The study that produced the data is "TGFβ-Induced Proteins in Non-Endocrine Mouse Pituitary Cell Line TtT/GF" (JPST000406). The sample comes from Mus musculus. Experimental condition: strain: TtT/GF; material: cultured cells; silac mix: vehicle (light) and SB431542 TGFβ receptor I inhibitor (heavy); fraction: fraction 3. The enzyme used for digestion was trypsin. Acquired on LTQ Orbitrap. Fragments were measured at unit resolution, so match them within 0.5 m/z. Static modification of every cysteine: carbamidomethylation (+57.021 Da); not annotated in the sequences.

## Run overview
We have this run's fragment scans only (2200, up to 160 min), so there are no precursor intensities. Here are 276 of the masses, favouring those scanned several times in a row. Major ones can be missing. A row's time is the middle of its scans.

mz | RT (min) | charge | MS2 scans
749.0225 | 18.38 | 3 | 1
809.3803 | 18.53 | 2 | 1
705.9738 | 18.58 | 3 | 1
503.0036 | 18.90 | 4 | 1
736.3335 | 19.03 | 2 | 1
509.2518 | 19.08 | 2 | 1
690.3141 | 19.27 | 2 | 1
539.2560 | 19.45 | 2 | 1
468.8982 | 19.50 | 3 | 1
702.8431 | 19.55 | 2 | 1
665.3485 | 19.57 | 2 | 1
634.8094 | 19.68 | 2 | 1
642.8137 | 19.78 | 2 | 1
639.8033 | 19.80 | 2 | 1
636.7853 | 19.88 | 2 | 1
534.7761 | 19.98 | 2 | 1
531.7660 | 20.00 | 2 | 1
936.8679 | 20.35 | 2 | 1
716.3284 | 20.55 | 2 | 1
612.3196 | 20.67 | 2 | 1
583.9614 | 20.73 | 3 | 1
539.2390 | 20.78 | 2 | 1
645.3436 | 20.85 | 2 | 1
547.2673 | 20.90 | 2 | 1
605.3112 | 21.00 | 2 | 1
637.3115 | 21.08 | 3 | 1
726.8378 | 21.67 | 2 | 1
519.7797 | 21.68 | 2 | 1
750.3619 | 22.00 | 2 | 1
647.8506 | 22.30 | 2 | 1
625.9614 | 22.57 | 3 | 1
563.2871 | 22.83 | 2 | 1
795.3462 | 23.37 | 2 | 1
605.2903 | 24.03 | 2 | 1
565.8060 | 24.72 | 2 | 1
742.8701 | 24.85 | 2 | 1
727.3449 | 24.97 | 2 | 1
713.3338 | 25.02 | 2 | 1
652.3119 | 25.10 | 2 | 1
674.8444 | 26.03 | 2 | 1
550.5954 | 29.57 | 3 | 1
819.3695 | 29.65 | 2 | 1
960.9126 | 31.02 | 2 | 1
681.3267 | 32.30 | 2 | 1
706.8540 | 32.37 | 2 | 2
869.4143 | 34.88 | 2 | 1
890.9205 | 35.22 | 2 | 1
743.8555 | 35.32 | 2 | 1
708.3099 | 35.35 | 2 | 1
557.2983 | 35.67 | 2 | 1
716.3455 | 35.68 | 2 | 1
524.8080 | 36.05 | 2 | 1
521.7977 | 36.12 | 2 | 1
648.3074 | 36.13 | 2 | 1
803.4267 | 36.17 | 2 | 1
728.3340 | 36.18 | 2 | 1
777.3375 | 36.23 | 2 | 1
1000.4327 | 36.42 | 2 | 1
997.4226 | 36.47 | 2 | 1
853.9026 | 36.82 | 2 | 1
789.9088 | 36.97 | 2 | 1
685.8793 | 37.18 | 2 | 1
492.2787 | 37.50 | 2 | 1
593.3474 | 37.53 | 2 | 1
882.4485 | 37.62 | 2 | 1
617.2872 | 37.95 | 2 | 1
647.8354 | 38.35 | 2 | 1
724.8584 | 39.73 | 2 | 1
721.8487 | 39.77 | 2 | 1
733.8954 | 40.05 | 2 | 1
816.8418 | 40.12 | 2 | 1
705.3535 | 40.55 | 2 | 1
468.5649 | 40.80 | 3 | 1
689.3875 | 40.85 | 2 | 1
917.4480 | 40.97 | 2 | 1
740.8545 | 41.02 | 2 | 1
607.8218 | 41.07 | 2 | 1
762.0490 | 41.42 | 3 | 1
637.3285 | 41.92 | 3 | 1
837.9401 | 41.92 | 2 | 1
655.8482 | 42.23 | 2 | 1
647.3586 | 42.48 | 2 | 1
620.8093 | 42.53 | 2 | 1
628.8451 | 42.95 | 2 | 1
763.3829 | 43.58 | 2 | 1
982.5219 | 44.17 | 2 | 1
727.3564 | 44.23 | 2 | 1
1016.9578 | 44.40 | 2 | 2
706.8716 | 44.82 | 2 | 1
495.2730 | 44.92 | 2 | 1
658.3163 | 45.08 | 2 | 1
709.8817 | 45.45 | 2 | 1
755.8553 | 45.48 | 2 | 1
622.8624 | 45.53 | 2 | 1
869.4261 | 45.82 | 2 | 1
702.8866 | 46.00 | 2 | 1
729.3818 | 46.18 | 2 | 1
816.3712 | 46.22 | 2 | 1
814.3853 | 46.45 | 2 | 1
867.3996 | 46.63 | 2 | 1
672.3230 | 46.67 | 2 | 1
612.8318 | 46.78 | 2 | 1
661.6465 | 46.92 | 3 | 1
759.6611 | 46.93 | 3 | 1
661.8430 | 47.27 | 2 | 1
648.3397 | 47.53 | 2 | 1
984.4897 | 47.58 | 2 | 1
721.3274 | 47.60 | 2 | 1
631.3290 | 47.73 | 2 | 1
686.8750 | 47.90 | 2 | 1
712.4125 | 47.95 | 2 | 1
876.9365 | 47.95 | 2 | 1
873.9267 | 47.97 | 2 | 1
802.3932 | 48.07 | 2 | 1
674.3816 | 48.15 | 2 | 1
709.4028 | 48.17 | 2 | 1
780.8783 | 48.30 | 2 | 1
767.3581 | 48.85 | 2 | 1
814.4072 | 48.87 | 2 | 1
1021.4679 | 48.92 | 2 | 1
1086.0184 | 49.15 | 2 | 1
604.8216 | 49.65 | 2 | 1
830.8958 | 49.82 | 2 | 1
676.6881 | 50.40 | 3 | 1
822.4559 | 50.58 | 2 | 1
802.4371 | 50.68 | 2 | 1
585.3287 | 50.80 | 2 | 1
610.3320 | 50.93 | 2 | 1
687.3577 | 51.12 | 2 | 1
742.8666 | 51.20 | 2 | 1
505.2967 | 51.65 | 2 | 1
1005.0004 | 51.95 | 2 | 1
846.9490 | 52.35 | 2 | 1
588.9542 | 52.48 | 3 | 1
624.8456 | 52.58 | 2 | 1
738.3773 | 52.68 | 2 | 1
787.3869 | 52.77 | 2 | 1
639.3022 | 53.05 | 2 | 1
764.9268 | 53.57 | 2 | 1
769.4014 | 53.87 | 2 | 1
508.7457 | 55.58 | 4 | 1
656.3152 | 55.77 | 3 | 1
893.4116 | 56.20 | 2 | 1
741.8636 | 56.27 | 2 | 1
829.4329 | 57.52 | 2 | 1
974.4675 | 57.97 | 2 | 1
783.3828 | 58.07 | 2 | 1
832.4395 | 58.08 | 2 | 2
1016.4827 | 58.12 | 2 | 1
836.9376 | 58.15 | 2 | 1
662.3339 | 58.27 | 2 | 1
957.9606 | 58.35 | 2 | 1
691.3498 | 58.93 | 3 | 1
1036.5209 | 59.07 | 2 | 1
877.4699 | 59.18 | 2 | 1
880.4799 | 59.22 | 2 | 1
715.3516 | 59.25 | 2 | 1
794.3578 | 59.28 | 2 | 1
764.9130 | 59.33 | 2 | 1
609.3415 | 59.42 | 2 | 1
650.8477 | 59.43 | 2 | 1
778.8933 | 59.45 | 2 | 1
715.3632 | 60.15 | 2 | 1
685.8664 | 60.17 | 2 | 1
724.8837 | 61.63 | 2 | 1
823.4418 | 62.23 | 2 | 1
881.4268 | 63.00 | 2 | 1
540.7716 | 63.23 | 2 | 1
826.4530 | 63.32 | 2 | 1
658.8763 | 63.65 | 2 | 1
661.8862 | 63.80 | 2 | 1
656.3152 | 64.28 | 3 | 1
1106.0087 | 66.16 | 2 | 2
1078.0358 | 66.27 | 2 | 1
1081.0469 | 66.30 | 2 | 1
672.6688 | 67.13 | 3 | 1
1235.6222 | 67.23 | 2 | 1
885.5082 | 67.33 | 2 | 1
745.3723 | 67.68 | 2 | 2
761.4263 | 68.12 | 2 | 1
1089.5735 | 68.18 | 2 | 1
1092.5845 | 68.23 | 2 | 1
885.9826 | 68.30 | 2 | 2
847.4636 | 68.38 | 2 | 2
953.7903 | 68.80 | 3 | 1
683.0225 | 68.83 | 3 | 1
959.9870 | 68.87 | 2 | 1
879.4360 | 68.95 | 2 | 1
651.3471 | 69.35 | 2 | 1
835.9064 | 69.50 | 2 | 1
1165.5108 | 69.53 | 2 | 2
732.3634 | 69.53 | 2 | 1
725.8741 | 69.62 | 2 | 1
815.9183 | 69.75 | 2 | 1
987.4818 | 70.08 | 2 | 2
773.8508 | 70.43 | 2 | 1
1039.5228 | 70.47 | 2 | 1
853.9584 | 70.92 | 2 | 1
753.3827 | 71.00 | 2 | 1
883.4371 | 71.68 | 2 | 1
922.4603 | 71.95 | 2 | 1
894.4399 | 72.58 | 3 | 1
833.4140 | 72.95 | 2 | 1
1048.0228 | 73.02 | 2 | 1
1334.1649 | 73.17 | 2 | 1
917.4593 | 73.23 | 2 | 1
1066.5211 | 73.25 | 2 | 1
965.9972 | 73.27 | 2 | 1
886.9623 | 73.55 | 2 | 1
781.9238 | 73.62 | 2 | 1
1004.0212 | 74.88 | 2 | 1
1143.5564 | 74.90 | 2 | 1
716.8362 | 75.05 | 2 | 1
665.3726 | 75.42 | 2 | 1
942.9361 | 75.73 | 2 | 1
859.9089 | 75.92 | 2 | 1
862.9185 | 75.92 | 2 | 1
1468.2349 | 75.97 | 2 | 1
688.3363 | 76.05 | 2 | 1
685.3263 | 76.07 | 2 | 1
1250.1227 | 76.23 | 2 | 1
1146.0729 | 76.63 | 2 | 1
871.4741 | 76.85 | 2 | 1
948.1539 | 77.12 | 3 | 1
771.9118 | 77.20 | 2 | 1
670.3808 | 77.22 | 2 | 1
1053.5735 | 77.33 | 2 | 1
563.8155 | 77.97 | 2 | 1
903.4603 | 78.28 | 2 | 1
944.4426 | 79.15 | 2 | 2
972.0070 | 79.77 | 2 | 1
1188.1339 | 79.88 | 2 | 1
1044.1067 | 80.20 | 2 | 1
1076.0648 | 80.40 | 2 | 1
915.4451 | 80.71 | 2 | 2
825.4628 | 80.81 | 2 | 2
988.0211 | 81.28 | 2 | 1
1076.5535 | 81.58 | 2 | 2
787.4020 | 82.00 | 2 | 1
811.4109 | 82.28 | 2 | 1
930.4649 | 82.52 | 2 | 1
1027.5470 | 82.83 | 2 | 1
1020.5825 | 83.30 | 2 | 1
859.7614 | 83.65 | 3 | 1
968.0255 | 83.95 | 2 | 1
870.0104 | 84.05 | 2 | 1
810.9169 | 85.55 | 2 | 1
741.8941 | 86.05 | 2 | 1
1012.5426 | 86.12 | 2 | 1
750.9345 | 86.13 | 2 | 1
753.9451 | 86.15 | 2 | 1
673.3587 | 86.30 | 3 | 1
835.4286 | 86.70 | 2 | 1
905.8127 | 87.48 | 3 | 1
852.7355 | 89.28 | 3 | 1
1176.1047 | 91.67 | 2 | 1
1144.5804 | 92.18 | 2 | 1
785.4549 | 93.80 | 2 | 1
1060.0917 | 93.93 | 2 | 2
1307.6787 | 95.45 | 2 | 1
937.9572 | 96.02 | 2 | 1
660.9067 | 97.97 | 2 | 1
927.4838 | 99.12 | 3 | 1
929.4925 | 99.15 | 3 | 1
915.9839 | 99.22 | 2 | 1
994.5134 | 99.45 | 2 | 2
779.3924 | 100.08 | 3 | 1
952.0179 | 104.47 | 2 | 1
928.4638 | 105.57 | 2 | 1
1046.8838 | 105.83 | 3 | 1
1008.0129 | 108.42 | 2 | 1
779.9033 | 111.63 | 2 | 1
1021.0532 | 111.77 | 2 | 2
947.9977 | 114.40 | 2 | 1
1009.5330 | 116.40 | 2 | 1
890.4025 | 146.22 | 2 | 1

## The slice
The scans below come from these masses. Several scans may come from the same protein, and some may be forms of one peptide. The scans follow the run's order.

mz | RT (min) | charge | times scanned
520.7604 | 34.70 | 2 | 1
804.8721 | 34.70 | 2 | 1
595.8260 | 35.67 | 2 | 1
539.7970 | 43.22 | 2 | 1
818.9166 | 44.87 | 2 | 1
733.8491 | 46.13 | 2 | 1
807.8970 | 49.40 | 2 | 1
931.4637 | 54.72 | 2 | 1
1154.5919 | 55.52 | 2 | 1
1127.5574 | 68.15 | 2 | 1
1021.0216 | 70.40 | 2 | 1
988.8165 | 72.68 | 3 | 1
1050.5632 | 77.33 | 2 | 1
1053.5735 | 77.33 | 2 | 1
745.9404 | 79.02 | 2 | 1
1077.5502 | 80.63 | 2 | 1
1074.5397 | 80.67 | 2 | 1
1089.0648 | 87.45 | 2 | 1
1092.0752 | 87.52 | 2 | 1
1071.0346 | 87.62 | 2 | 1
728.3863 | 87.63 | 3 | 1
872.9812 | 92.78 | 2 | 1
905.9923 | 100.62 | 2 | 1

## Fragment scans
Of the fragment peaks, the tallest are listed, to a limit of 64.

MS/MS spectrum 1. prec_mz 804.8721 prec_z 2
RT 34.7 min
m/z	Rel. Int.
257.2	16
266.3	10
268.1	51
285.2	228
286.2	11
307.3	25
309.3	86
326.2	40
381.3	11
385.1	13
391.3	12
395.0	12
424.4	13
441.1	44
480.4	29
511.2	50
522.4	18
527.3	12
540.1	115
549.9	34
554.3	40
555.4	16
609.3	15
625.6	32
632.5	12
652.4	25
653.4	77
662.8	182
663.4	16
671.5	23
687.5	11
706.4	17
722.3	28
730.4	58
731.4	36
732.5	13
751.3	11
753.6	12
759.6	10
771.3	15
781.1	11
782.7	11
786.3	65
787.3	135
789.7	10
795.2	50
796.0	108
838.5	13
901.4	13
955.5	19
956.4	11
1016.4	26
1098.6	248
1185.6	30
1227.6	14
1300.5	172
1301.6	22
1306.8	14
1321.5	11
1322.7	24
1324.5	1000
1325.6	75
Suggested sequence: FHPEPYGLEDDQR(+6) (0.99)
Source protein: Catenin delta-1 (Ctnnd1, P30999)
Peak labels: 1324.5 = y(11) | 1098.6 = y(9) | 285.2 = b(2) | 662.8 = y(11) 2+ | 1300.5 = b(11) | 796.0 = precursor-H2O 2+ | 309.3 = y(2) | 1325.6 = y(11) iso1 | 511.2 = b(4) | 549.9 = y(9) 2+ | 1185.6 = b(10) | 1301.6 = b(11) iso1

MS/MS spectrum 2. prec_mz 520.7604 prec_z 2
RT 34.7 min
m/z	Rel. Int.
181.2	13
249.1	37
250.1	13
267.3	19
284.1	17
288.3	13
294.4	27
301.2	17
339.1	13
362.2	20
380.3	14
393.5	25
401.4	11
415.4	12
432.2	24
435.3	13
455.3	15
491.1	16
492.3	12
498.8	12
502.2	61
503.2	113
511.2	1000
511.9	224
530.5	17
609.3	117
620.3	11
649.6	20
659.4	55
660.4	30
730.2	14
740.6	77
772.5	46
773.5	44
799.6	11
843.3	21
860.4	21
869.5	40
Suggested sequence: GNEMSEVLR(+6) (0.99)
Source protein: V-type proton ATPase catalytic subunit A (Atp6v1a, P50516)
Peak labels: 609.3 = y(5) | 740.6 = y(6) | 502.2 = b(5)-NH3 | 869.5 = y(7) | 294.4 = y(2) | 393.5 = y(3) | 432.2 = b(4) | 860.4 = b(8) | 843.3 = b(8)-NH3

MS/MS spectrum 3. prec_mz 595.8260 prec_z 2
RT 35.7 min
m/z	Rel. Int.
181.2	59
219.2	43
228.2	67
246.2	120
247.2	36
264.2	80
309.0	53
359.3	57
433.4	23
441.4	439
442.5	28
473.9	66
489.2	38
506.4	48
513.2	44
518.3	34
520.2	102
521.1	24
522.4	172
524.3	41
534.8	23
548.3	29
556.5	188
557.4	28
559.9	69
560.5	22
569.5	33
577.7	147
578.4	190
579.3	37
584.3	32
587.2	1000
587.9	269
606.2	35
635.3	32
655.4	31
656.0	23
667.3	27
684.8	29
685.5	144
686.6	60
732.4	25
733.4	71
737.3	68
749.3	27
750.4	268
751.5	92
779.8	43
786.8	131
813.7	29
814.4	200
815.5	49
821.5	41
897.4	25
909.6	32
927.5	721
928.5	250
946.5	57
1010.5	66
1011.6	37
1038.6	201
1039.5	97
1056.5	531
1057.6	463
Suggested sequence: K(+6)ELEEDFIR(+6) (0.99)
Source protein: Coactosin-like protein (Cotl1, Q9CQI6)
Peak labels: 587.2 = precursor-H2O 2+ | 927.5 = y(7) | 1056.5 = y(8) | 441.4 = y(3) | 750.4 = b(6) | 928.5 = y(7) iso1 | 1038.6 = y(8)-H2O | 814.4 = y(6) | 556.5 = y(4) | 685.5 = y(5) | 246.2 = b(2)-H2O | 1039.5 = y(8)-H2O iso1 | 751.5 = b(6) iso1 | 264.2 = b(2) | 733.4 = b(6)-NH3 | 1010.5 = b(8) | 686.6 = y(5) iso1 | 181.2 = y(1) | 359.3 = b(3)-H2O | 815.5 = y(6) iso1 | 506.4 = b(4) | 1011.6 = b(8) iso1 | 635.3 = b(5) | 909.6 = y(7)-H2O | 442.5 = y(3) iso1 | 557.4 = y(4) iso1 | 667.3 = y(5)-H2O | 897.4 = b(7) | 732.4 = b(6)-H2O

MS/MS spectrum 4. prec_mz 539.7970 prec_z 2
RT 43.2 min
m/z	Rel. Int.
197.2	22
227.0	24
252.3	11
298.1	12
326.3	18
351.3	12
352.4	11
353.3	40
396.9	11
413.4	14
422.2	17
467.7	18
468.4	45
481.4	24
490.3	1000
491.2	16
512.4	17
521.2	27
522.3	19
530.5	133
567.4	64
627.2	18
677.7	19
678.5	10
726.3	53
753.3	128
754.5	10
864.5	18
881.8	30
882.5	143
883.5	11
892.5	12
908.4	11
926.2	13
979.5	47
Suggested sequence: VPEWVDTVK(+6) (0.99)
Source protein: Small ribosomal subunit protein eS19 (Rps19, Q9CZX8)
Peak labels: 490.3 = y(8) 2+ | 882.5 = y(7) | 530.5 = precursor-H2O 2+ | 753.3 = y(6) | 567.4 = y(5) | 726.3 = b(6) | 979.5 = y(8) | 468.4 = y(4) | 353.3 = y(3) | 481.4 = y(8)-H2O 2+ | 197.2 = b(2) | 883.5 = y(7) iso1 | 754.5 = y(6) iso1

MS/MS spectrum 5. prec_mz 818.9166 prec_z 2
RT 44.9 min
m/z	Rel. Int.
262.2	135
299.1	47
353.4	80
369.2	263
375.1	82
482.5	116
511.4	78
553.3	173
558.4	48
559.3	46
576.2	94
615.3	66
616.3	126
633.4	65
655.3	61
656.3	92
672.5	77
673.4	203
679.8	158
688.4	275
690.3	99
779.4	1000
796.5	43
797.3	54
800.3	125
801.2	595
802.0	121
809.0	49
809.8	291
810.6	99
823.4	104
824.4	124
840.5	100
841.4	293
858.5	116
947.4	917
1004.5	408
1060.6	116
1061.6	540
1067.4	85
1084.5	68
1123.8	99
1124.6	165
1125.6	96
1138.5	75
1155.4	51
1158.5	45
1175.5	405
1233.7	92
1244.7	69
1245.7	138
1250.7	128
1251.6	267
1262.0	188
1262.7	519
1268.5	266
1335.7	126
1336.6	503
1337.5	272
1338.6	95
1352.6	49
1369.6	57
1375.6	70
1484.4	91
Suggested sequence: FNISNGGPAPEAITDK(+6) (0.99)
Source protein: Phosphoglucomutase-1 (Pgm1, Q9D0F9)
Peak labels: 779.4 = y(7) | 947.4 = y(9) | 1061.6 = y(11) | 1262.7 = y(13) | 1004.5 = y(10) | 1175.5 = y(12) | 841.4 = b(9)-NH3 | 809.8 = precursor-H2O 2+ | 688.4 = y(14) 2+ | 1251.6 = b(13)-NH3 | 369.2 = y(3) | 673.4 = b(7)-NH3 | 553.3 = y(5) | 1245.7 = y(13)-NH3 | 262.2 = b(2) | 1250.7 = b(13)-H2O | 616.3 = b(6)-NH3 | 482.5 = y(4) | 858.5 = b(9) | 840.5 = b(9)-H2O | 690.3 = b(7) | 576.2 = b(5) | 1067.4 = b(11)-NH3 | 375.1 = b(3) | 672.5 = b(7)-H2O | 1138.5 = b(12)-NH3 | 1375.6 = y(14) | 1244.7 = y(13)-H2O | 1084.5 = b(11) | 615.3 = b(6)-H2O | 633.4 = b(6) | 1369.6 = b(14) | 1155.4 = b(12) | 1352.6 = b(14)-NH3 | 558.4 = b(5)-H2O | 1158.5 = y(12)-NH3

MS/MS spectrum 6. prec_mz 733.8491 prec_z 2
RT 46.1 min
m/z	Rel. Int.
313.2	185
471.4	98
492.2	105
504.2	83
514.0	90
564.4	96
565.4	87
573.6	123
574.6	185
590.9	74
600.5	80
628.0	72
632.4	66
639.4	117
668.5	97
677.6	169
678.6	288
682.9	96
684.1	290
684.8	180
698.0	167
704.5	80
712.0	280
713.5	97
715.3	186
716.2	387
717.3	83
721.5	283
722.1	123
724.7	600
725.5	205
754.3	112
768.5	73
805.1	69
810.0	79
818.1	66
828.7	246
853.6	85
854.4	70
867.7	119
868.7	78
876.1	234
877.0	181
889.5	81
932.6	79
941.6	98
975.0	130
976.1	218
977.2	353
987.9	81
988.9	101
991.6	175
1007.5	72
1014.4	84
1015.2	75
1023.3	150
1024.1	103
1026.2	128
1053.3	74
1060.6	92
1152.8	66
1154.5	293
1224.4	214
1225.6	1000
Suggested sequence: IQAYDYLECSAK(+6) (0.99)
Source protein: Rho-related GTP-binding protein RhoB (Rhob, P62746)
Peak labels: 1225.6 = y(10) | 724.7 = precursor-H2O 2+ | 1154.5 = y(9) | 313.2 = b(3) | 991.6 = y(8) | 677.6 = y(11) 2+ | 754.3 = b(6) | 471.4 = y(4) | 713.5 = y(6) | 600.5 = y(5)

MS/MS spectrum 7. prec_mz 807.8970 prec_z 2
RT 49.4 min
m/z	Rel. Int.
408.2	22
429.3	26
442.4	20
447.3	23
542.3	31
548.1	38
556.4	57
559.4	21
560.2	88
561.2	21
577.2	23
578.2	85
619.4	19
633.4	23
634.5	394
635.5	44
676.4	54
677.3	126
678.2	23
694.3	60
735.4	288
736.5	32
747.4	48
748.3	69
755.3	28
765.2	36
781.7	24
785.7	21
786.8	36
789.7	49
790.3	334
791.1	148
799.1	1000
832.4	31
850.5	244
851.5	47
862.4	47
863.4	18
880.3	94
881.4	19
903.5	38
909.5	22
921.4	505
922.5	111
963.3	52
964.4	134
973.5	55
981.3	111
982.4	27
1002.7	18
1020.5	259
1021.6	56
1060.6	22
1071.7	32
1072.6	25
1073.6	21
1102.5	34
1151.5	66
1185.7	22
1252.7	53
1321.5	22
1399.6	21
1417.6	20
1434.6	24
Suggested sequence: QSFTMVADTPENLR(+6) (0.99)
Source protein: LIM and SH3 domain protein 1 (Lasp1, Q61792)
Peak labels: 799.1 = precursor-H2O 2+ | 921.4 = y(8) | 634.5 = y(5) | 735.4 = y(6) | 1020.5 = y(9) | 850.5 = y(7) | 964.4 = b(9)-NH3 | 677.3 = b(6)-NH3 | 981.3 = b(9) | 922.5 = y(8) iso1 | 880.3 = b(8) | 578.2 = b(5)-NH3 | 748.3 = b(7)-NH3 | 1151.5 = y(10) | 694.3 = b(6) | 1021.6 = y(9) iso1 | 676.4 = b(6)-H2O | 1252.7 = y(11) | 963.3 = b(9)-H2O | 747.4 = b(7)-H2O | 851.5 = y(7) iso1 | 862.4 = b(8)-H2O | 635.5 = y(5) iso1 | 903.5 = y(8)-H2O | 765.2 = b(7) | 736.5 = y(6) iso1 | 832.4 = y(7)-H2O | 982.4 = b(9) iso1 | 1434.6 = b(13) | 447.3 = b(4)-NH3 | 577.2 = b(5)-H2O | 678.2 = b(6)-NH3 iso1 | 1060.6 = b(10)-H2O | 1321.5 = b(12) | 408.2 = y(3) | 1399.6 = y(12) | 1417.6 = b(13)-NH3 | 881.4 = b(8) iso1

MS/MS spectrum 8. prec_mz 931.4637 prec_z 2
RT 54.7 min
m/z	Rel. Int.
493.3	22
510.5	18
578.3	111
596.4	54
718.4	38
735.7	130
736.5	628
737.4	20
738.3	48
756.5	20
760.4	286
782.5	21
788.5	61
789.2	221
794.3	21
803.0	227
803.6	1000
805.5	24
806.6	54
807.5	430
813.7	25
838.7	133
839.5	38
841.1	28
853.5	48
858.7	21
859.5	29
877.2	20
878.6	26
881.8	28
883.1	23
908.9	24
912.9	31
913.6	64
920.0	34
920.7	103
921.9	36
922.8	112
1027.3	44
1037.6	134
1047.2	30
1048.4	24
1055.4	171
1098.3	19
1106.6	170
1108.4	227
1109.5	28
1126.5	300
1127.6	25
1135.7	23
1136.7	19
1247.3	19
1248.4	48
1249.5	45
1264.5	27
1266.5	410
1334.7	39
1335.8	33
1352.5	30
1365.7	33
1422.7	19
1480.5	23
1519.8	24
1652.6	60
Suggested sequence: VGEGPGVCWLAPEQTAGK(+6) (0.99)
Source protein: Aminopeptidase B (Rnpep, Q8VCT3)
Peak labels: 736.5 = y(7) | 807.5 = y(8) | 1266.5 = y(11) | 1126.5 = b(11) | 760.4 = y(14) 2+ | 1108.4 = b(11)-H2O | 789.2 = y(15) 2+ or y(8)-H2O | 1055.4 = b(10) | 1106.6 = y(10) | 1037.6 = b(10)-H2O | 922.8 = precursor-H2O 2+ | 578.3 = b(7)-H2O | 920.7 = y(9) | 1652.6 = b(16) | 596.4 = b(7) | 853.5 = y(16) 2+ | 738.3 = b(8)-H2O | 1334.7 = b(13)-H2O | 718.4 = y(7)-H2O | 921.9 = y(9) iso1 | 1335.8 = b(13)-H2O iso1 | 1365.7 = y(12) | 1352.5 = b(13) | 1109.5 = b(11)-H2O iso1 | 1127.6 = b(11) iso1 | 1519.8 = y(14) | 1480.5 = b(14) | 493.3 = y(5)-NH3 | 756.5 = b(8) | 737.4 = y(7) iso1 | 1422.7 = y(13) | 510.5 = y(5)

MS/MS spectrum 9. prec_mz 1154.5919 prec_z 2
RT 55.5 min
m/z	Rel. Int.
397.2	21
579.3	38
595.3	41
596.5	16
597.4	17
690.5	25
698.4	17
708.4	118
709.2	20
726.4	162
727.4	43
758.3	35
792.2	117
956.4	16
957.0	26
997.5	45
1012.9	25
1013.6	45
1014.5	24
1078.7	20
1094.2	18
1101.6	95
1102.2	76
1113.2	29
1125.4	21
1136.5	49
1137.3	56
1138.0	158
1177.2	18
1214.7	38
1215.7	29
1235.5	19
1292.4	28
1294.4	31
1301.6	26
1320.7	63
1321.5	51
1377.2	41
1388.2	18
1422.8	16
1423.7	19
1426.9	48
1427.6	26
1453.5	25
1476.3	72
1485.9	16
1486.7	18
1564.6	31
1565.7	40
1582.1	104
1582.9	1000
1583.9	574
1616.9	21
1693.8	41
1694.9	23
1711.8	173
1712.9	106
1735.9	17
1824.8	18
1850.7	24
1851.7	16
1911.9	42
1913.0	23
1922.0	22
Suggested sequence: SPVISIEPPSSTVQQGQDASFK(+6) (0.99)
Source protein: Basement membrane-specific heparan sulfate proteoglycan core protein (Hspg2, Q05793)
Peak labels: 1582.9 = y(15) | 1583.9 = y(15) iso1 | 1711.8 = y(16) | 726.4 = b(7) | 708.4 = b(7)-H2O | 792.2 = y(15) 2+ | 1712.9 = y(16) iso1 | 1102.2 = y(21)-H2O 2+ | 997.5 = y(9)-NH3 | 727.4 = b(7) iso1 | 1911.9 = y(18) | 1693.8 = y(16)-H2O | 1565.7 = y(15)-NH3 | 579.3 = b(6)-H2O | 1214.7 = y(11) | 758.3 = y(7) | 1564.6 = y(15)-H2O | 1215.7 = y(11) iso1 | 1301.6 = y(12) | 1012.9 = y(19) 2+ | 1850.7 = b(18) | 1913.0 = y(18) iso1 | 1922.0 = b(19) | 397.2 = b(4) | 709.2 = b(7)-H2O iso1 | 597.4 = b(6) | 1735.9 = b(17) | 1851.7 = b(18) iso1

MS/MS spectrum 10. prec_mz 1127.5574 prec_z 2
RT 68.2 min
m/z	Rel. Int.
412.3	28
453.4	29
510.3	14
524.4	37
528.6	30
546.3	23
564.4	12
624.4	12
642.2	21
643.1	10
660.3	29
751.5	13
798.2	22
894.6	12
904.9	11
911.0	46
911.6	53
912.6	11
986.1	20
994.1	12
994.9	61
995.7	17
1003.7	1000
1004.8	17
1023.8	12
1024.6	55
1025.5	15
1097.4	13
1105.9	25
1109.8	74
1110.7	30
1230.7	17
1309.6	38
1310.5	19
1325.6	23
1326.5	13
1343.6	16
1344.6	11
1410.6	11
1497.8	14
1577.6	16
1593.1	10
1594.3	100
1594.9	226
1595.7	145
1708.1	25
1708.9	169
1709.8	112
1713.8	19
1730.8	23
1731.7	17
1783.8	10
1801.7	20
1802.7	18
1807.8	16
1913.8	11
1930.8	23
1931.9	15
Suggested sequence: TFPTVNPSTGEVICQVAEGNK(+6) (0.99)
Source protein: Aldehyde dehydrogenase, mitochondrial (Aldh2, P47738)
Peak labels: 1003.7 = y(19) 2+ | 1594.9 = y(15) | 1708.9 = y(16) | 1595.7 = y(15) iso1 | 1709.8 = y(16) iso1 | 1024.6 = y(9) | 911.6 = y(8) | 1309.6 = y(12) | 524.4 = y(5) | 453.4 = y(4) | 660.3 = b(6) | 1325.6 = b(13)-H2O | 546.3 = b(5) | 1930.8 = b(18) | 1730.8 = b(16) | 798.2 = y(15) 2+ | 642.2 = b(6)-H2O | 1310.5 = y(12) iso1 | 1230.7 = b(12) | 1731.7 = b(16) iso1 | 1931.9 = b(18) iso1 | 1025.5 = y(9) iso1 | 751.5 = y(7) | 912.6 = y(8) iso1 | 643.1 = b(6)-H2O iso1

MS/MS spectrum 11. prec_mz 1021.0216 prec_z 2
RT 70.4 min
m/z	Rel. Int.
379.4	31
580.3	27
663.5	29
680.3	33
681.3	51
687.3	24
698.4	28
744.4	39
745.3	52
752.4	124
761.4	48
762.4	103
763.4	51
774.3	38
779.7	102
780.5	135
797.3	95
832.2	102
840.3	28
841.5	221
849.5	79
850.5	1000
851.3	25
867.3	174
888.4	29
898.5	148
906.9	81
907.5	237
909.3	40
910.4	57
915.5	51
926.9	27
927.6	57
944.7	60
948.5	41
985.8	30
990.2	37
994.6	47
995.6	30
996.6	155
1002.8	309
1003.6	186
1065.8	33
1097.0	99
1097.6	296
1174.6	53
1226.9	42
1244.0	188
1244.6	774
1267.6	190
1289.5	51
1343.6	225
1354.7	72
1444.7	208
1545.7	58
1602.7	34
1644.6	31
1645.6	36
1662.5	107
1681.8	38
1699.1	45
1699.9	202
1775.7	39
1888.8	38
Suggested sequence: LNNPGTTVFTEDCNVLLK(+6) (0.99)
Source protein: DNA (cytosine-5)-methyltransferase 1 (Dnmt1, P13864)
Peak labels: 850.5 = y(15) 2+ | 1244.6 = y(10) | 1097.6 = y(9) | 907.5 = y(16) 2+ | 1343.6 = y(11) | 841.5 = y(15)-H2O 2+ | 1444.7 = y(12) | 1699.9 = y(15) | 867.3 = y(7) | 996.6 = y(8) | 898.5 = y(16)-H2O 2+ | 780.5 = b(8)-NH3 | 752.4 = y(6) | 1662.5 = b(15) | 797.3 = b(8) | 944.7 = b(9) | 927.6 = b(9)-NH3 | 1174.6 = b(11) | 681.3 = b(7)-NH3 | 1289.5 = b(12) | 1775.7 = b(16) | 1681.8 = y(15)-H2O | 1888.8 = b(17) | 1645.6 = b(15)-NH3 | 1602.7 = y(14) | 680.3 = b(7)-H2O | 379.4 = y(3) | 1644.6 = b(15)-H2O | 698.4 = b(7) | 580.3 = b(6)-NH3

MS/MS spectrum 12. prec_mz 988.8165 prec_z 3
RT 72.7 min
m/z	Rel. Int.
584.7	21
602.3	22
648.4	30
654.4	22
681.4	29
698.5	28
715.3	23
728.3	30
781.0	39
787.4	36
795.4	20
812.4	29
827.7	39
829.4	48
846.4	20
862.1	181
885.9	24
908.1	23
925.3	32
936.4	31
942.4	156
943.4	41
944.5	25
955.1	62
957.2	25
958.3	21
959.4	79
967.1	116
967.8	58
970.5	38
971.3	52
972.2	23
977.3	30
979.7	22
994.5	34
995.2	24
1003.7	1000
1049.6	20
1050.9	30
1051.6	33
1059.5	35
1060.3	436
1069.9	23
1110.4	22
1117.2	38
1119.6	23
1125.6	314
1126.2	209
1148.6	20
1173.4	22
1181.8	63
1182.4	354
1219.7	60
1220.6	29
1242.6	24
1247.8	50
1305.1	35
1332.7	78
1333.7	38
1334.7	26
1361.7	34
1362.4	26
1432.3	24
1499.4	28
Suggested sequence: LENNMLMLPSVR(+6)PEDAGTYVCTATNR(+6) (0.99)
Source protein: Basement membrane-specific heparan sulfate proteoglycan core protein (Hspg2, Q05793)
Peak labels: 1003.7 = y(18) 2+ | 1060.3 = y(19) 2+ | 1182.4 = y(21) 2+ | 1125.6 = y(20) 2+ | 862.1 = y(15) 2+ | 942.4 = b(8)-NH3 | 955.1 = y(17) 2+ | 1219.7 = y(11) | 1247.8 = y(22) 2+ | 829.4 = b(7)-NH3 | 943.4 = b(8)-NH3 iso1 | 781.0 = y(14) 2+ | 728.3 = y(6) | 1220.6 = y(11) iso1 | 715.3 = b(6) | 602.3 = b(5) | 846.4 = b(7) | 1148.6 = y(10)

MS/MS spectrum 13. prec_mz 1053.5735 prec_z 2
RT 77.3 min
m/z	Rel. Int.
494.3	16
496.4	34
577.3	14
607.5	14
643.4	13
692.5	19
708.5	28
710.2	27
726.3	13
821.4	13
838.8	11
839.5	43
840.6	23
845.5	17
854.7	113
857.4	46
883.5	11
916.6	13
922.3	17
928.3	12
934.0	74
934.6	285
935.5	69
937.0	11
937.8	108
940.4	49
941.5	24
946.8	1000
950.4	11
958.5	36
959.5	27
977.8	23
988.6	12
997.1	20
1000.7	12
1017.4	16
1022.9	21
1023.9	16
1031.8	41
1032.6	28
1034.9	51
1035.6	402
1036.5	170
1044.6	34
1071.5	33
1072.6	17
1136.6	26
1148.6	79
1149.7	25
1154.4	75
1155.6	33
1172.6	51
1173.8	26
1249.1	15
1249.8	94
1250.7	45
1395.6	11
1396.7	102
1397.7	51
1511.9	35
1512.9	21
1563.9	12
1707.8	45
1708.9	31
Suggested sequence: LTPSPVDFTITPETLQNVK(+6) (0.99)
Source protein: Vacuolar protein sorting-associated protein 26C (Vps26c, O35075)
Peak labels: 946.8 = y(17) 2+ | 1035.6 = y(9) | 934.6 = y(8) | 1036.5 = y(9) iso1 | 854.7 = y(15) 2+ | 937.8 = y(17)-H2O 2+ | 1396.7 = y(12) | 1249.8 = y(11) | 1148.6 = y(10) | 935.5 = y(8) iso1 | 1397.7 = y(12) iso1 | 1172.6 = b(11) | 940.4 = b(9)-H2O | 857.4 = b(8) | 1707.8 = y(15) | 1250.7 = y(11) iso1 | 839.5 = b(8)-H2O | 958.5 = b(9) | 1511.9 = y(13) | 496.4 = b(5) | 1044.6 = precursor-H2O 2+ | 1071.5 = b(10) | 1708.9 = y(15) iso1 | 708.5 = y(6) | 710.2 = b(7) | 959.5 = b(9) iso1 | 1173.8 = b(11) iso1 | 1149.7 = y(10) iso1 | 941.5 = b(9)-H2O iso1 | 840.6 = b(8)-H2O iso1 | 1512.9 = y(13) iso1 | 997.1 = y(18) 2+ | 1072.6 = b(10) iso1 | 494.3 = y(4)

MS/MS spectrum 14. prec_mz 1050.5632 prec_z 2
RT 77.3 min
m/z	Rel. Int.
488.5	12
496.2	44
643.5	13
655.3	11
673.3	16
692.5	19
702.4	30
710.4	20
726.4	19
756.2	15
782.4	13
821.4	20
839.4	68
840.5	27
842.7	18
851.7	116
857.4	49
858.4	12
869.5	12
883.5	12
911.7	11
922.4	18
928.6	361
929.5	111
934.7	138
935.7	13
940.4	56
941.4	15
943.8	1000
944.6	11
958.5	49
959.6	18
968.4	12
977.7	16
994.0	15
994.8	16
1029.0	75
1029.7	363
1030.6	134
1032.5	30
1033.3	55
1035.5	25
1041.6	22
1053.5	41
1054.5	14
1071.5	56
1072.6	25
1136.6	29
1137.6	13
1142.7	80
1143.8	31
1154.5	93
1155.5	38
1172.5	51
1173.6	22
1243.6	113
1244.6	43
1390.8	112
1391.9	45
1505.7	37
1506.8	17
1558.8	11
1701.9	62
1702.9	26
Against scan 13, this peptide measures about 6.02 Da lighter. The peaks in common include scan 13's b(5), b(7), b(8), b(9), b(10) and b(11). Moved by the same mass: that scan's y(6) to 702.4, y(8) to 928.6, y(9) to 1029.7, y(10) to 1142.7, y(11) to 1243.6.
Suggested sequence: LTPSPVDFTITPETLQNVK (0.99)
Source protein: Vacuolar protein sorting-associated protein 26C (Vps26c, O35075)
Peak labels: 943.8 = y(17) 2+ | 1029.7 = y(9) | 928.6 = y(8) | 934.7 = y(17)-H2O 2+ | 1030.6 = y(9) iso1 | 851.7 = y(15) 2+ | 1243.6 = y(11) | 1390.8 = y(12) | 929.5 = y(8) iso1 | 1154.5 = b(11)-H2O | 1142.7 = y(10) | 839.4 = b(8)-H2O | 1701.9 = y(15) | 1071.5 = b(10) | 940.4 = b(9)-H2O | 1172.5 = b(11) | 857.4 = b(8) | 958.5 = b(9) | 1391.9 = y(12) iso1 | 496.2 = b(5) | 1244.6 = y(11) iso1 | 1053.5 = b(10)-H2O | 1155.5 = b(11)-H2O iso1 | 1505.7 = y(13) | 1143.8 = y(10) iso1 | 702.4 = y(6) | 840.5 = b(8)-H2O iso1 | 1702.9 = y(15) iso1 | 1072.6 = b(10) iso1 | 1041.6 = precursor-H2O 2+ | 1173.6 = b(11) iso1 | 710.4 = b(7) | 959.6 = b(9) iso1 | 1506.8 = y(13) iso1 | 941.4 = b(9)-H2O iso1 | 1054.5 = b(10)-H2O iso1 | 858.4 = b(8) iso1

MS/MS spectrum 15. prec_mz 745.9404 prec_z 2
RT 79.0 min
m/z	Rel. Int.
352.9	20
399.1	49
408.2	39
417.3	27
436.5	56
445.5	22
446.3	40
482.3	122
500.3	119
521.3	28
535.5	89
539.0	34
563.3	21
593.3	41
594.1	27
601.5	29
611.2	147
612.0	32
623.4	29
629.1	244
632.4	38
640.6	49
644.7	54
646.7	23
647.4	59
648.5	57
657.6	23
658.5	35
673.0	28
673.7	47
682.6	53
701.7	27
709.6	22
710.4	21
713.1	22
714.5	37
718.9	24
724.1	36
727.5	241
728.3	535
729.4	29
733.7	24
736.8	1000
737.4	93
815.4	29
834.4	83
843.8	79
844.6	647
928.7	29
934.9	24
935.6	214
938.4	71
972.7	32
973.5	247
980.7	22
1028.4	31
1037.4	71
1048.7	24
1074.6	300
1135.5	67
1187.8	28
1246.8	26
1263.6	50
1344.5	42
Suggested sequence: ESSLTEPVIVGLLK(+6) (0.99)
Source protein: Serine/threonine-protein phosphatase 2A 56 kDa regulatory subunit (Ppp2r5d, Q7TNL5)
Peak labels: 736.8 = precursor-H2O 2+ | 844.6 = y(8) | 1074.6 = y(10) | 973.5 = y(9) | 629.1 = y(12)-H2O 2+ or b(6)-H2O | 500.3 = b(5)-H2O | 535.5 = y(5) | 938.4 = b(9)-H2O | 647.4 = b(6) | 436.5 = y(4) | 399.1 = b(4)-H2O | 1187.8 = y(11) | 417.3 = b(4)

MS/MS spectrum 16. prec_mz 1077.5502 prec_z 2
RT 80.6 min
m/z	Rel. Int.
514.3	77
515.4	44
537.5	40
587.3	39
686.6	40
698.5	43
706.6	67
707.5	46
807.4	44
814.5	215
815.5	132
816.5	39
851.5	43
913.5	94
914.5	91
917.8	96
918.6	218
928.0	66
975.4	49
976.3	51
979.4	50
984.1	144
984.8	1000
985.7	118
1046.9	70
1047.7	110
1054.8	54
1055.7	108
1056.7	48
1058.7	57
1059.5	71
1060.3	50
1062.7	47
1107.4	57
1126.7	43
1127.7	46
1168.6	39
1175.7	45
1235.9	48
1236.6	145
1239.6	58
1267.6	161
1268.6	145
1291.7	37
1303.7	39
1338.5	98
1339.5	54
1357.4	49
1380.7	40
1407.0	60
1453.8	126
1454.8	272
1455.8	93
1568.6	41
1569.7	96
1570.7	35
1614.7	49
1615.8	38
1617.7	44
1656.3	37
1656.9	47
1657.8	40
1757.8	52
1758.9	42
Suggested sequence: LWYCDLQQEPNGITGILK(+6) (0.90)
Source protein: Prolyl endopeptidase (Prep, Q9QUR6)
Peak labels: 918.6 = y(9) | 1236.6 = b(9) | 1047.7 = y(10) | 928.0 = y(16) 2+ | 1107.4 = b(8) | 1757.8 = b(15)-H2O | 979.4 = b(7) | 1175.7 = y(11) | 1617.7 = b(13) | 851.5 = b(6) | 537.5 = y(5) | 1303.7 = y(12)

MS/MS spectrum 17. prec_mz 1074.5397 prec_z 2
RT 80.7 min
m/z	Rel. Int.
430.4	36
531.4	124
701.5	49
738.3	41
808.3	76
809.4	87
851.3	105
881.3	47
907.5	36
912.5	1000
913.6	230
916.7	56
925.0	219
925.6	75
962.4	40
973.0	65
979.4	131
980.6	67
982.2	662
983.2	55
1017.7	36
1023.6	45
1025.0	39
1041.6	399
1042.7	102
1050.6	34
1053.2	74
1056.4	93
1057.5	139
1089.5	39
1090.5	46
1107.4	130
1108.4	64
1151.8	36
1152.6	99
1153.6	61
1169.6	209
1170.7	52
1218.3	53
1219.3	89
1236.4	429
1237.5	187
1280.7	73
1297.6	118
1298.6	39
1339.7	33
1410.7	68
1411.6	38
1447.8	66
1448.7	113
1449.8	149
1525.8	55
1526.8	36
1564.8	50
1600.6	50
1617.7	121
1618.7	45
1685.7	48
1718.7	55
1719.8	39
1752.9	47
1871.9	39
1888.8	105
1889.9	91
Relative to scan 16, this peptide measures about 6.02 Da lighter. The peaks in common include scan 16's b(6), b(7), b(8), b(9) and b(13). Moved by the same mass: that scan's y(5) to 531.4, y(9) to 912.5, y(10) to 1041.6, y(11) to 1169.6, y(12) to 1297.6.
Suggested sequence: LWYCDLQQEPNGITGILK (0.99)
Source protein: Prolyl endopeptidase (Prep, Q9QUR6)
Peak labels: 912.5 = y(9) | 1236.4 = b(9) | 1041.6 = y(10) | 913.6 = y(9) iso1 | 925.0 = y(16) 2+ | 1169.6 = y(11) | 1237.5 = b(9) iso1 | 979.4 = b(7) | 1107.4 = b(8) | 531.4 = y(5) | 1617.7 = b(13) | 1297.6 = y(12) | 851.3 = b(6) | 1888.8 = b(16) | 1042.7 = y(10) iso1 | 1152.6 = y(11)-NH3 | 1889.9 = b(16) iso1 | 1219.3 = b(9)-NH3 | 1280.7 = y(12)-NH3 | 1410.7 = y(13) | 980.6 = b(7) iso1 | 1108.4 = b(8) iso1 | 1153.6 = y(11)-NH3 iso1 | 1718.7 = b(14) | 1525.8 = y(14) | 1170.7 = y(11) iso1 | 1600.6 = b(13)-NH3 | 701.5 = y(7) | 1685.7 = y(15) | 1090.5 = b(8)-NH3 | 1023.6 = y(10)-H2O | 1618.7 = b(13) iso1 | 738.3 = b(5) | 962.4 = b(7)-NH3 | 1089.5 = b(8)-H2O | 1298.6 = y(12) iso1 | 1871.9 = b(16)-NH3 | 1719.8 = b(14) iso1 | 1411.6 = y(13) iso1 | 1526.8 = y(14) iso1 | 430.4 = y(4)

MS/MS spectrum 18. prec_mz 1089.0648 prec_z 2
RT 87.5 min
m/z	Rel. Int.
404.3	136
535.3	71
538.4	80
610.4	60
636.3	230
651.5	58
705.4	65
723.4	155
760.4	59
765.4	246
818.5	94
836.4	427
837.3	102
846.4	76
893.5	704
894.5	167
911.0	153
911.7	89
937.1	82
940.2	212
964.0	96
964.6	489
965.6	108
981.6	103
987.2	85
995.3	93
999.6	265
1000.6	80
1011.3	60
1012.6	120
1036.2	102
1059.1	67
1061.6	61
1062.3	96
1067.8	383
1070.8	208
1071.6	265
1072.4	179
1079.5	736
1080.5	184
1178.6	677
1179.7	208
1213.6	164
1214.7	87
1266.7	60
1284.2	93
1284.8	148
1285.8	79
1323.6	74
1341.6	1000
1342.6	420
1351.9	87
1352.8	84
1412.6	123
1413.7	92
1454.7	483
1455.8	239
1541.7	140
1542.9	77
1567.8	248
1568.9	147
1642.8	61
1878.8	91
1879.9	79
Suggested sequence: IGQPTLLLYVDAGAETMTQR (0.99)
Source protein: Adenylate kinase isoenzyme 1 (Ak1, Q9R0Y5)
Peak labels: 1341.6 = y(12) | 1079.5 = y(10) | 893.5 = y(8) | 1178.6 = y(11) | 964.6 = y(9) | 1454.7 = y(13) | 836.4 = y(7) | 1342.6 = y(12) iso1 | 999.6 = b(9) | 1567.8 = y(14) | 765.4 = y(6) | 1455.8 = y(13) iso1 | 636.3 = y(5) | 940.2 = y(17) 2+ | 1179.7 = y(11) iso1 | 1080.5 = y(10) iso1 | 894.5 = y(8) iso1 | 1213.6 = b(11) | 723.4 = b(7) | 1284.8 = b(12) | 1568.9 = y(14) iso1 | 1541.7 = b(15) | 404.3 = y(3) | 965.6 = y(9) iso1 | 981.6 = b(9)-H2O | 837.3 = y(7) iso1 | 818.5 = b(8)-H2O | 1214.7 = b(11) iso1 | 1000.6 = b(9) iso1 | 1285.8 = b(12) iso1 | 1542.9 = b(15) iso1 | 1323.6 = y(12)-H2O | 535.3 = y(4) | 705.4 = b(7)-H2O | 1061.6 = y(10)-H2O | 1642.8 = b(16) | 610.4 = b(6) | 1266.7 = b(12)-H2O

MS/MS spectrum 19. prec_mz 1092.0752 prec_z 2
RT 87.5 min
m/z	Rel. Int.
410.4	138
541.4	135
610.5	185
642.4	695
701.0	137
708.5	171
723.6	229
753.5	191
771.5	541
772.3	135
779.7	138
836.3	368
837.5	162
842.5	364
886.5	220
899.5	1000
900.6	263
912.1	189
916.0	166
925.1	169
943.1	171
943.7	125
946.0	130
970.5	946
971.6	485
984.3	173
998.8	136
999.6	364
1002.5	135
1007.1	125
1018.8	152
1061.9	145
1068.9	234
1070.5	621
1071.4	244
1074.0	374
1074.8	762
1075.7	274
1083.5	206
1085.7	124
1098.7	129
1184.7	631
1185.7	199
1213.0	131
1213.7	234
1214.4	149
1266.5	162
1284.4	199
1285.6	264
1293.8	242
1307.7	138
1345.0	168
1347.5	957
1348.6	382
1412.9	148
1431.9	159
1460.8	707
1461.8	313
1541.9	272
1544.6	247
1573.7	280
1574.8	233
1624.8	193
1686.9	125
Compared with scan 18, the neutral mass is about 6.02 Da heavier. Recurring here: scan 18's b(6), b(7), b(9), b(11) and b(15). Moved by the same mass: that scan's y(3) to 410.4, y(4) to 541.4, y(5) to 642.4, y(6) to 771.5, y(7) to 842.5.
Suggested sequence: IGQPTLLLYVDAGAETMTQR(+6) (0.99)
Source protein: Adenylate kinase isoenzyme 1 (Ak1, Q9R0Y5)
Peak labels: 899.5 = y(8) | 1347.5 = y(12) | 970.5 = y(9) | 1460.8 = y(13) | 642.4 = y(5) | 1184.7 = y(11) | 771.5 = y(6) | 971.6 = y(9) iso1 | 1348.6 = y(12) iso1 | 836.3 = b(8) | 842.5 = y(7) | 999.6 = b(9) | 1461.8 = y(13) iso1 | 1573.7 = y(14) | 1541.9 = b(15) | 900.6 = y(8) iso1 | 1213.7 = b(11) | 1574.8 = y(14) iso1 | 723.6 = b(7) | 1185.7 = y(11) iso1 | 1624.8 = b(16)-H2O | 753.5 = y(6)-H2O | 610.5 = b(6) | 943.1 = y(17) 2+ | 1412.9 = b(14) | 410.4 = y(3) | 541.4 = y(4) | 772.3 = y(6) iso1 | 1098.7 = b(10) | 1686.9 = y(15) | 1007.1 = y(18) 2+ | 1085.7 = y(10)

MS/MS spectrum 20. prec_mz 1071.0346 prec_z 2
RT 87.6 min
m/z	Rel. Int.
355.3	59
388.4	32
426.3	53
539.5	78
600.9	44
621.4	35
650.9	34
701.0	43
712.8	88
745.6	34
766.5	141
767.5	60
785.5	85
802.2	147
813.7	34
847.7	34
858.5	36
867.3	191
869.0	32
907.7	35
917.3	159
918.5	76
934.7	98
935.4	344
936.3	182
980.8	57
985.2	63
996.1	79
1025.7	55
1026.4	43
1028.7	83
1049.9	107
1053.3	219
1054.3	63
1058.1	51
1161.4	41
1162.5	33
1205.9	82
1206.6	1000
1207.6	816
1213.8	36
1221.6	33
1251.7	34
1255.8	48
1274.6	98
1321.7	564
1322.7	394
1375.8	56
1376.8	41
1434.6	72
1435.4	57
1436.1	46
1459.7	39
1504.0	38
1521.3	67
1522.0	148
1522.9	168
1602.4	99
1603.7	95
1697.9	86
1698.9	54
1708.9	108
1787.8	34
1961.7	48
Suggested sequence: TATCWSLDPELTNILASSR(+6) (0.99)
Source protein: Angiotensin-converting enzyme (Ace, P09470)
Peak labels: 1206.6 = y(11) | 1207.6 = y(11) iso1 | 1321.7 = y(12) | 1322.7 = y(12) iso1 | 935.4 = b(8) | 867.3 = y(8) | 936.3 = b(8) iso1 | 1522.9 = y(14) iso1 | 917.3 = b(8)-H2O | 1522.0 = y(14) | 802.2 = b(7)-H2O | 766.5 = y(7) | 934.7 = y(16) 2+ | 1274.6 = b(11) | 1697.9 = b(15)-H2O | 539.5 = y(5) | 918.5 = b(8)-H2O iso1 | 985.2 = y(17) 2+ | 767.5 = y(7) iso1 | 355.3 = y(3) | 1375.8 = b(12) | 426.3 = y(4) | 1161.4 = b(10) | 1376.8 = b(12) iso1 | 1162.5 = b(10) iso1

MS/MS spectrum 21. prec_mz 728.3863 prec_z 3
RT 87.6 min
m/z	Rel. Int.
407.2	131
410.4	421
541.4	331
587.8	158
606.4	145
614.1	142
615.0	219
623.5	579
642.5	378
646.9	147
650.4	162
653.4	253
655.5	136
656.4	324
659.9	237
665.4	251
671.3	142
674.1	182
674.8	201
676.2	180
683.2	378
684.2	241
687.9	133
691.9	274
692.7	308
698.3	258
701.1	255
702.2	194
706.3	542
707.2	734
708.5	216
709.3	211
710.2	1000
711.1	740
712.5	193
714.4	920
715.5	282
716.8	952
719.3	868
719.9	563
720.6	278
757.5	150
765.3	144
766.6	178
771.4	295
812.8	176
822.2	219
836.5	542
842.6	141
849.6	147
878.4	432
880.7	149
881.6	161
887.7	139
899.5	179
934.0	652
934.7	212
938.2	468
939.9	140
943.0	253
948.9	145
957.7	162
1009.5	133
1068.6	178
Same neutral mass as scan 19, in a different charge state and at about the same time. Shared peaks include that scan's b(8), y(3), y(4), y(5), y(6), y(7), y(8) and y(17) 2+.
Suggested sequence: IGQPTLLLYVDAGAETMTQR(+6) (0.90)
Source protein: Adenylate kinase isoenzyme 1 (Ak1, Q9R0Y5)
Peak labels: 707.2 = b(14) 2+ | 836.5 = b(8) | 938.2 = b(18) 2+ | 410.4 = y(3) | 642.5 = y(5) | 541.4 = y(4) | 771.4 = y(6) | 943.0 = y(17) 2+ | 822.2 = b(16) 2+ | 899.5 = y(8) | 842.6 = y(7) | 887.7 = b(17) 2+

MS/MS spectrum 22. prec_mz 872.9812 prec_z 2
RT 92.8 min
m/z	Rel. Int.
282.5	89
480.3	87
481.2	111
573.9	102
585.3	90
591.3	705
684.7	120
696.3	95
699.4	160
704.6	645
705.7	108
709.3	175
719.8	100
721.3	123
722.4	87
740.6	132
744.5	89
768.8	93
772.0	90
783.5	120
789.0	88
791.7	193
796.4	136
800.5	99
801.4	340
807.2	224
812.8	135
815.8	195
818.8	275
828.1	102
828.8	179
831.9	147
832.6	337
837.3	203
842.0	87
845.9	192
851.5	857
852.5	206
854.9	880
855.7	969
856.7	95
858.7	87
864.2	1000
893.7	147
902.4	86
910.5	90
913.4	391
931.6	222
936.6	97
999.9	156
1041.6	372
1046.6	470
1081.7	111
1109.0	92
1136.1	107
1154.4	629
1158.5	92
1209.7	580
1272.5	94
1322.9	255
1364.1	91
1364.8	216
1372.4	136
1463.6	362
Suggested sequence: FQFLYDVQLPIVEK(+6) (0.99)
Source protein: Monofunctional C1-tetrahydrofolate synthase, mitochondrial (Mthfd1l, Q3V3R1)
Peak labels: 864.2 = precursor-H2O 2+ | 591.3 = y(5) | 704.6 = y(6) | 1154.4 = b(9) | 1209.7 = y(10) | 1046.6 = y(9) | 913.4 = b(7) | 1041.6 = b(8) | 1463.6 = b(12) | 832.6 = y(7) | 1322.9 = y(11) | 931.6 = y(8) | 1364.8 = b(11) | 699.4 = b(5) | 796.4 = b(6)-H2O | 705.7 = y(6) iso1

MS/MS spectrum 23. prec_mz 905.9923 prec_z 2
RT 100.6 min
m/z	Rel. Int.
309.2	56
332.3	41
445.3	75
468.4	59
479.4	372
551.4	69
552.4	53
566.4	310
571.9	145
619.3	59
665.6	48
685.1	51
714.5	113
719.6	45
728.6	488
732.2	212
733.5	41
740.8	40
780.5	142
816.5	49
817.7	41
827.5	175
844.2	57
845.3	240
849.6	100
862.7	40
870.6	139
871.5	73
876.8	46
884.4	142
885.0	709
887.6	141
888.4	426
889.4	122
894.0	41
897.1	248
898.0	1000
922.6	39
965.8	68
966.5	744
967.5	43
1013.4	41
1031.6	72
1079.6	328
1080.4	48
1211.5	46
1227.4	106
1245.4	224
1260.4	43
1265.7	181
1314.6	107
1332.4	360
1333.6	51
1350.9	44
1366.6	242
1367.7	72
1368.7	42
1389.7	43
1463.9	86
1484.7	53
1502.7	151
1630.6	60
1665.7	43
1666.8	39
Suggested sequence: FALITWIGEDVSGLQR(+6) (0.99)
Source protein: Coactosin-like protein (Cotl1, Q9CQI6)
Peak labels: 966.5 = y(9) | 479.4 = y(4) | 1332.4 = b(12) | 1079.6 = y(10) | 566.4 = y(5) | 897.1 = precursor-H2O 2+ | 1366.6 = y(12) | 845.3 = b(7) | 1245.4 = b(11) | 732.2 = b(6) | 1265.7 = y(11) | 827.5 = b(7)-H2O | 1502.7 = b(14) | 780.5 = y(7) | 884.4 = b(8)-H2O | 714.5 = b(6)-H2O | 1314.6 = b(12)-H2O | 445.3 = b(4) | 1031.6 = b(9) | 1367.7 = y(12) iso1 | 1630.6 = b(15) | 309.2 = y(2) | 1484.7 = b(14)-H2O | 1333.6 = b(12) iso1 | 1080.4 = y(10) iso1 | 665.6 = y(6) | 1389.7 = b(13) | 967.5 = y(9) iso1 | 1013.4 = b(9)-H2O | 332.3 = b(3)

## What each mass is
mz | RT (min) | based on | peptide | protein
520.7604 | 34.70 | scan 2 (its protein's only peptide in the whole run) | GNEMSEVLR(+6) | Atp6v1a (rests on one peptide)
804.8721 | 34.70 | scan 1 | FHPEPYGLEDDQR(+6) | Ctnnd1
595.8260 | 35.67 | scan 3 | K(+6)ELEEDFIR(+6) | Cotl1
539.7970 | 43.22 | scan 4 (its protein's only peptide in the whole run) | VPEWVDTVK(+6) | Rps19 (rests on one peptide)
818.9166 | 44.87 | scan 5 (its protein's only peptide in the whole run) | FNISNGGPAPEAITDK(+6) | Pgm1 (rests on one peptide)
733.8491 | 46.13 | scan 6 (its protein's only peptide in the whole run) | IQAYDYLECSAK(+6) | Rhob (rests on one peptide)
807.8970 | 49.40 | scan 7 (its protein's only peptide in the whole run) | QSFTMVADTPENLR(+6) | Lasp1 (rests on one peptide)
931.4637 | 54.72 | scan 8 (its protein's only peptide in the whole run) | VGEGPGVCWLAPEQTAGK(+6) | Rnpep (rests on one peptide)
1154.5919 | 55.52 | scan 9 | SPVISIEPPSSTVQQGQDASFK(+6) | Hspg2
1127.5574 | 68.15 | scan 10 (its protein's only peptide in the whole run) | TFPTVNPSTGEVICQVAEGNK(+6) | Aldh2 (rests on one peptide)
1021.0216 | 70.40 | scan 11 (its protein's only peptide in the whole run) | LNNPGTTVFTEDCNVLLK(+6) | Dnmt1 (rests on one peptide)
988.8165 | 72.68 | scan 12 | LENNMLMLPSVR(+6)PEDAGTYVCTATNR(+6) | Hspg2
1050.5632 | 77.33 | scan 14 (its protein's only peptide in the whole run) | LTPSPVDFTITPETLQNVK | Vps26c (rests on one peptide)
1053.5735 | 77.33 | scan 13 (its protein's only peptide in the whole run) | LTPSPVDFTITPETLQNVK(+6) | Vps26c (rests on one peptide)
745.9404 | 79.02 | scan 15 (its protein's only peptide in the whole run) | ESSLTEPVIVGLLK(+6) | Ppp2r5d (rests on one peptide)
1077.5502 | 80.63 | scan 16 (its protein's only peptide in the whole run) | LWYCDLQQEPNGITGILK(+6) | Prep (rests on one peptide)
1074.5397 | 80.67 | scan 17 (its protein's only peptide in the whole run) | LWYCDLQQEPNGITGILK | Prep (rests on one peptide)
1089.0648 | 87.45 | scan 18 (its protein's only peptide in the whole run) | IGQPTLLLYVDAGAETMTQR | Ak1 (rests on one peptide)
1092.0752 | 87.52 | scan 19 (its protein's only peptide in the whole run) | IGQPTLLLYVDAGAETMTQR(+6) | Ak1 (rests on one peptide)
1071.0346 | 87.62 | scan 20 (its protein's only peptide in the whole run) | TATCWSLDPELTNILASSR(+6) | Ace (rests on one peptide)
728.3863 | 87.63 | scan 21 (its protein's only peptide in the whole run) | IGQPTLLLYVDAGAETMTQR(+6) | Ak1 (rests on one peptide)
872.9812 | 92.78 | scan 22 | FQFLYDVQLPIVEK(+6) | Mthfd1l
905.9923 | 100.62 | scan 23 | FALITWIGEDVSGLQR(+6) | Cotl1

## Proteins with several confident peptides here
- Scans 3 and 23: 2 peptides of Coactosin-like protein (Cotl1, Q9CQI6). These scans cover residues 76-91 and 118-126 of its 142 residues.
- Scans 9 and 12: 2 peptides of Basement membrane-specific heparan sulfate proteoglycan core protein (Hspg2, Q05793). These scans cover residues 2343-2364 and 2942-2967 of its 3707 residues.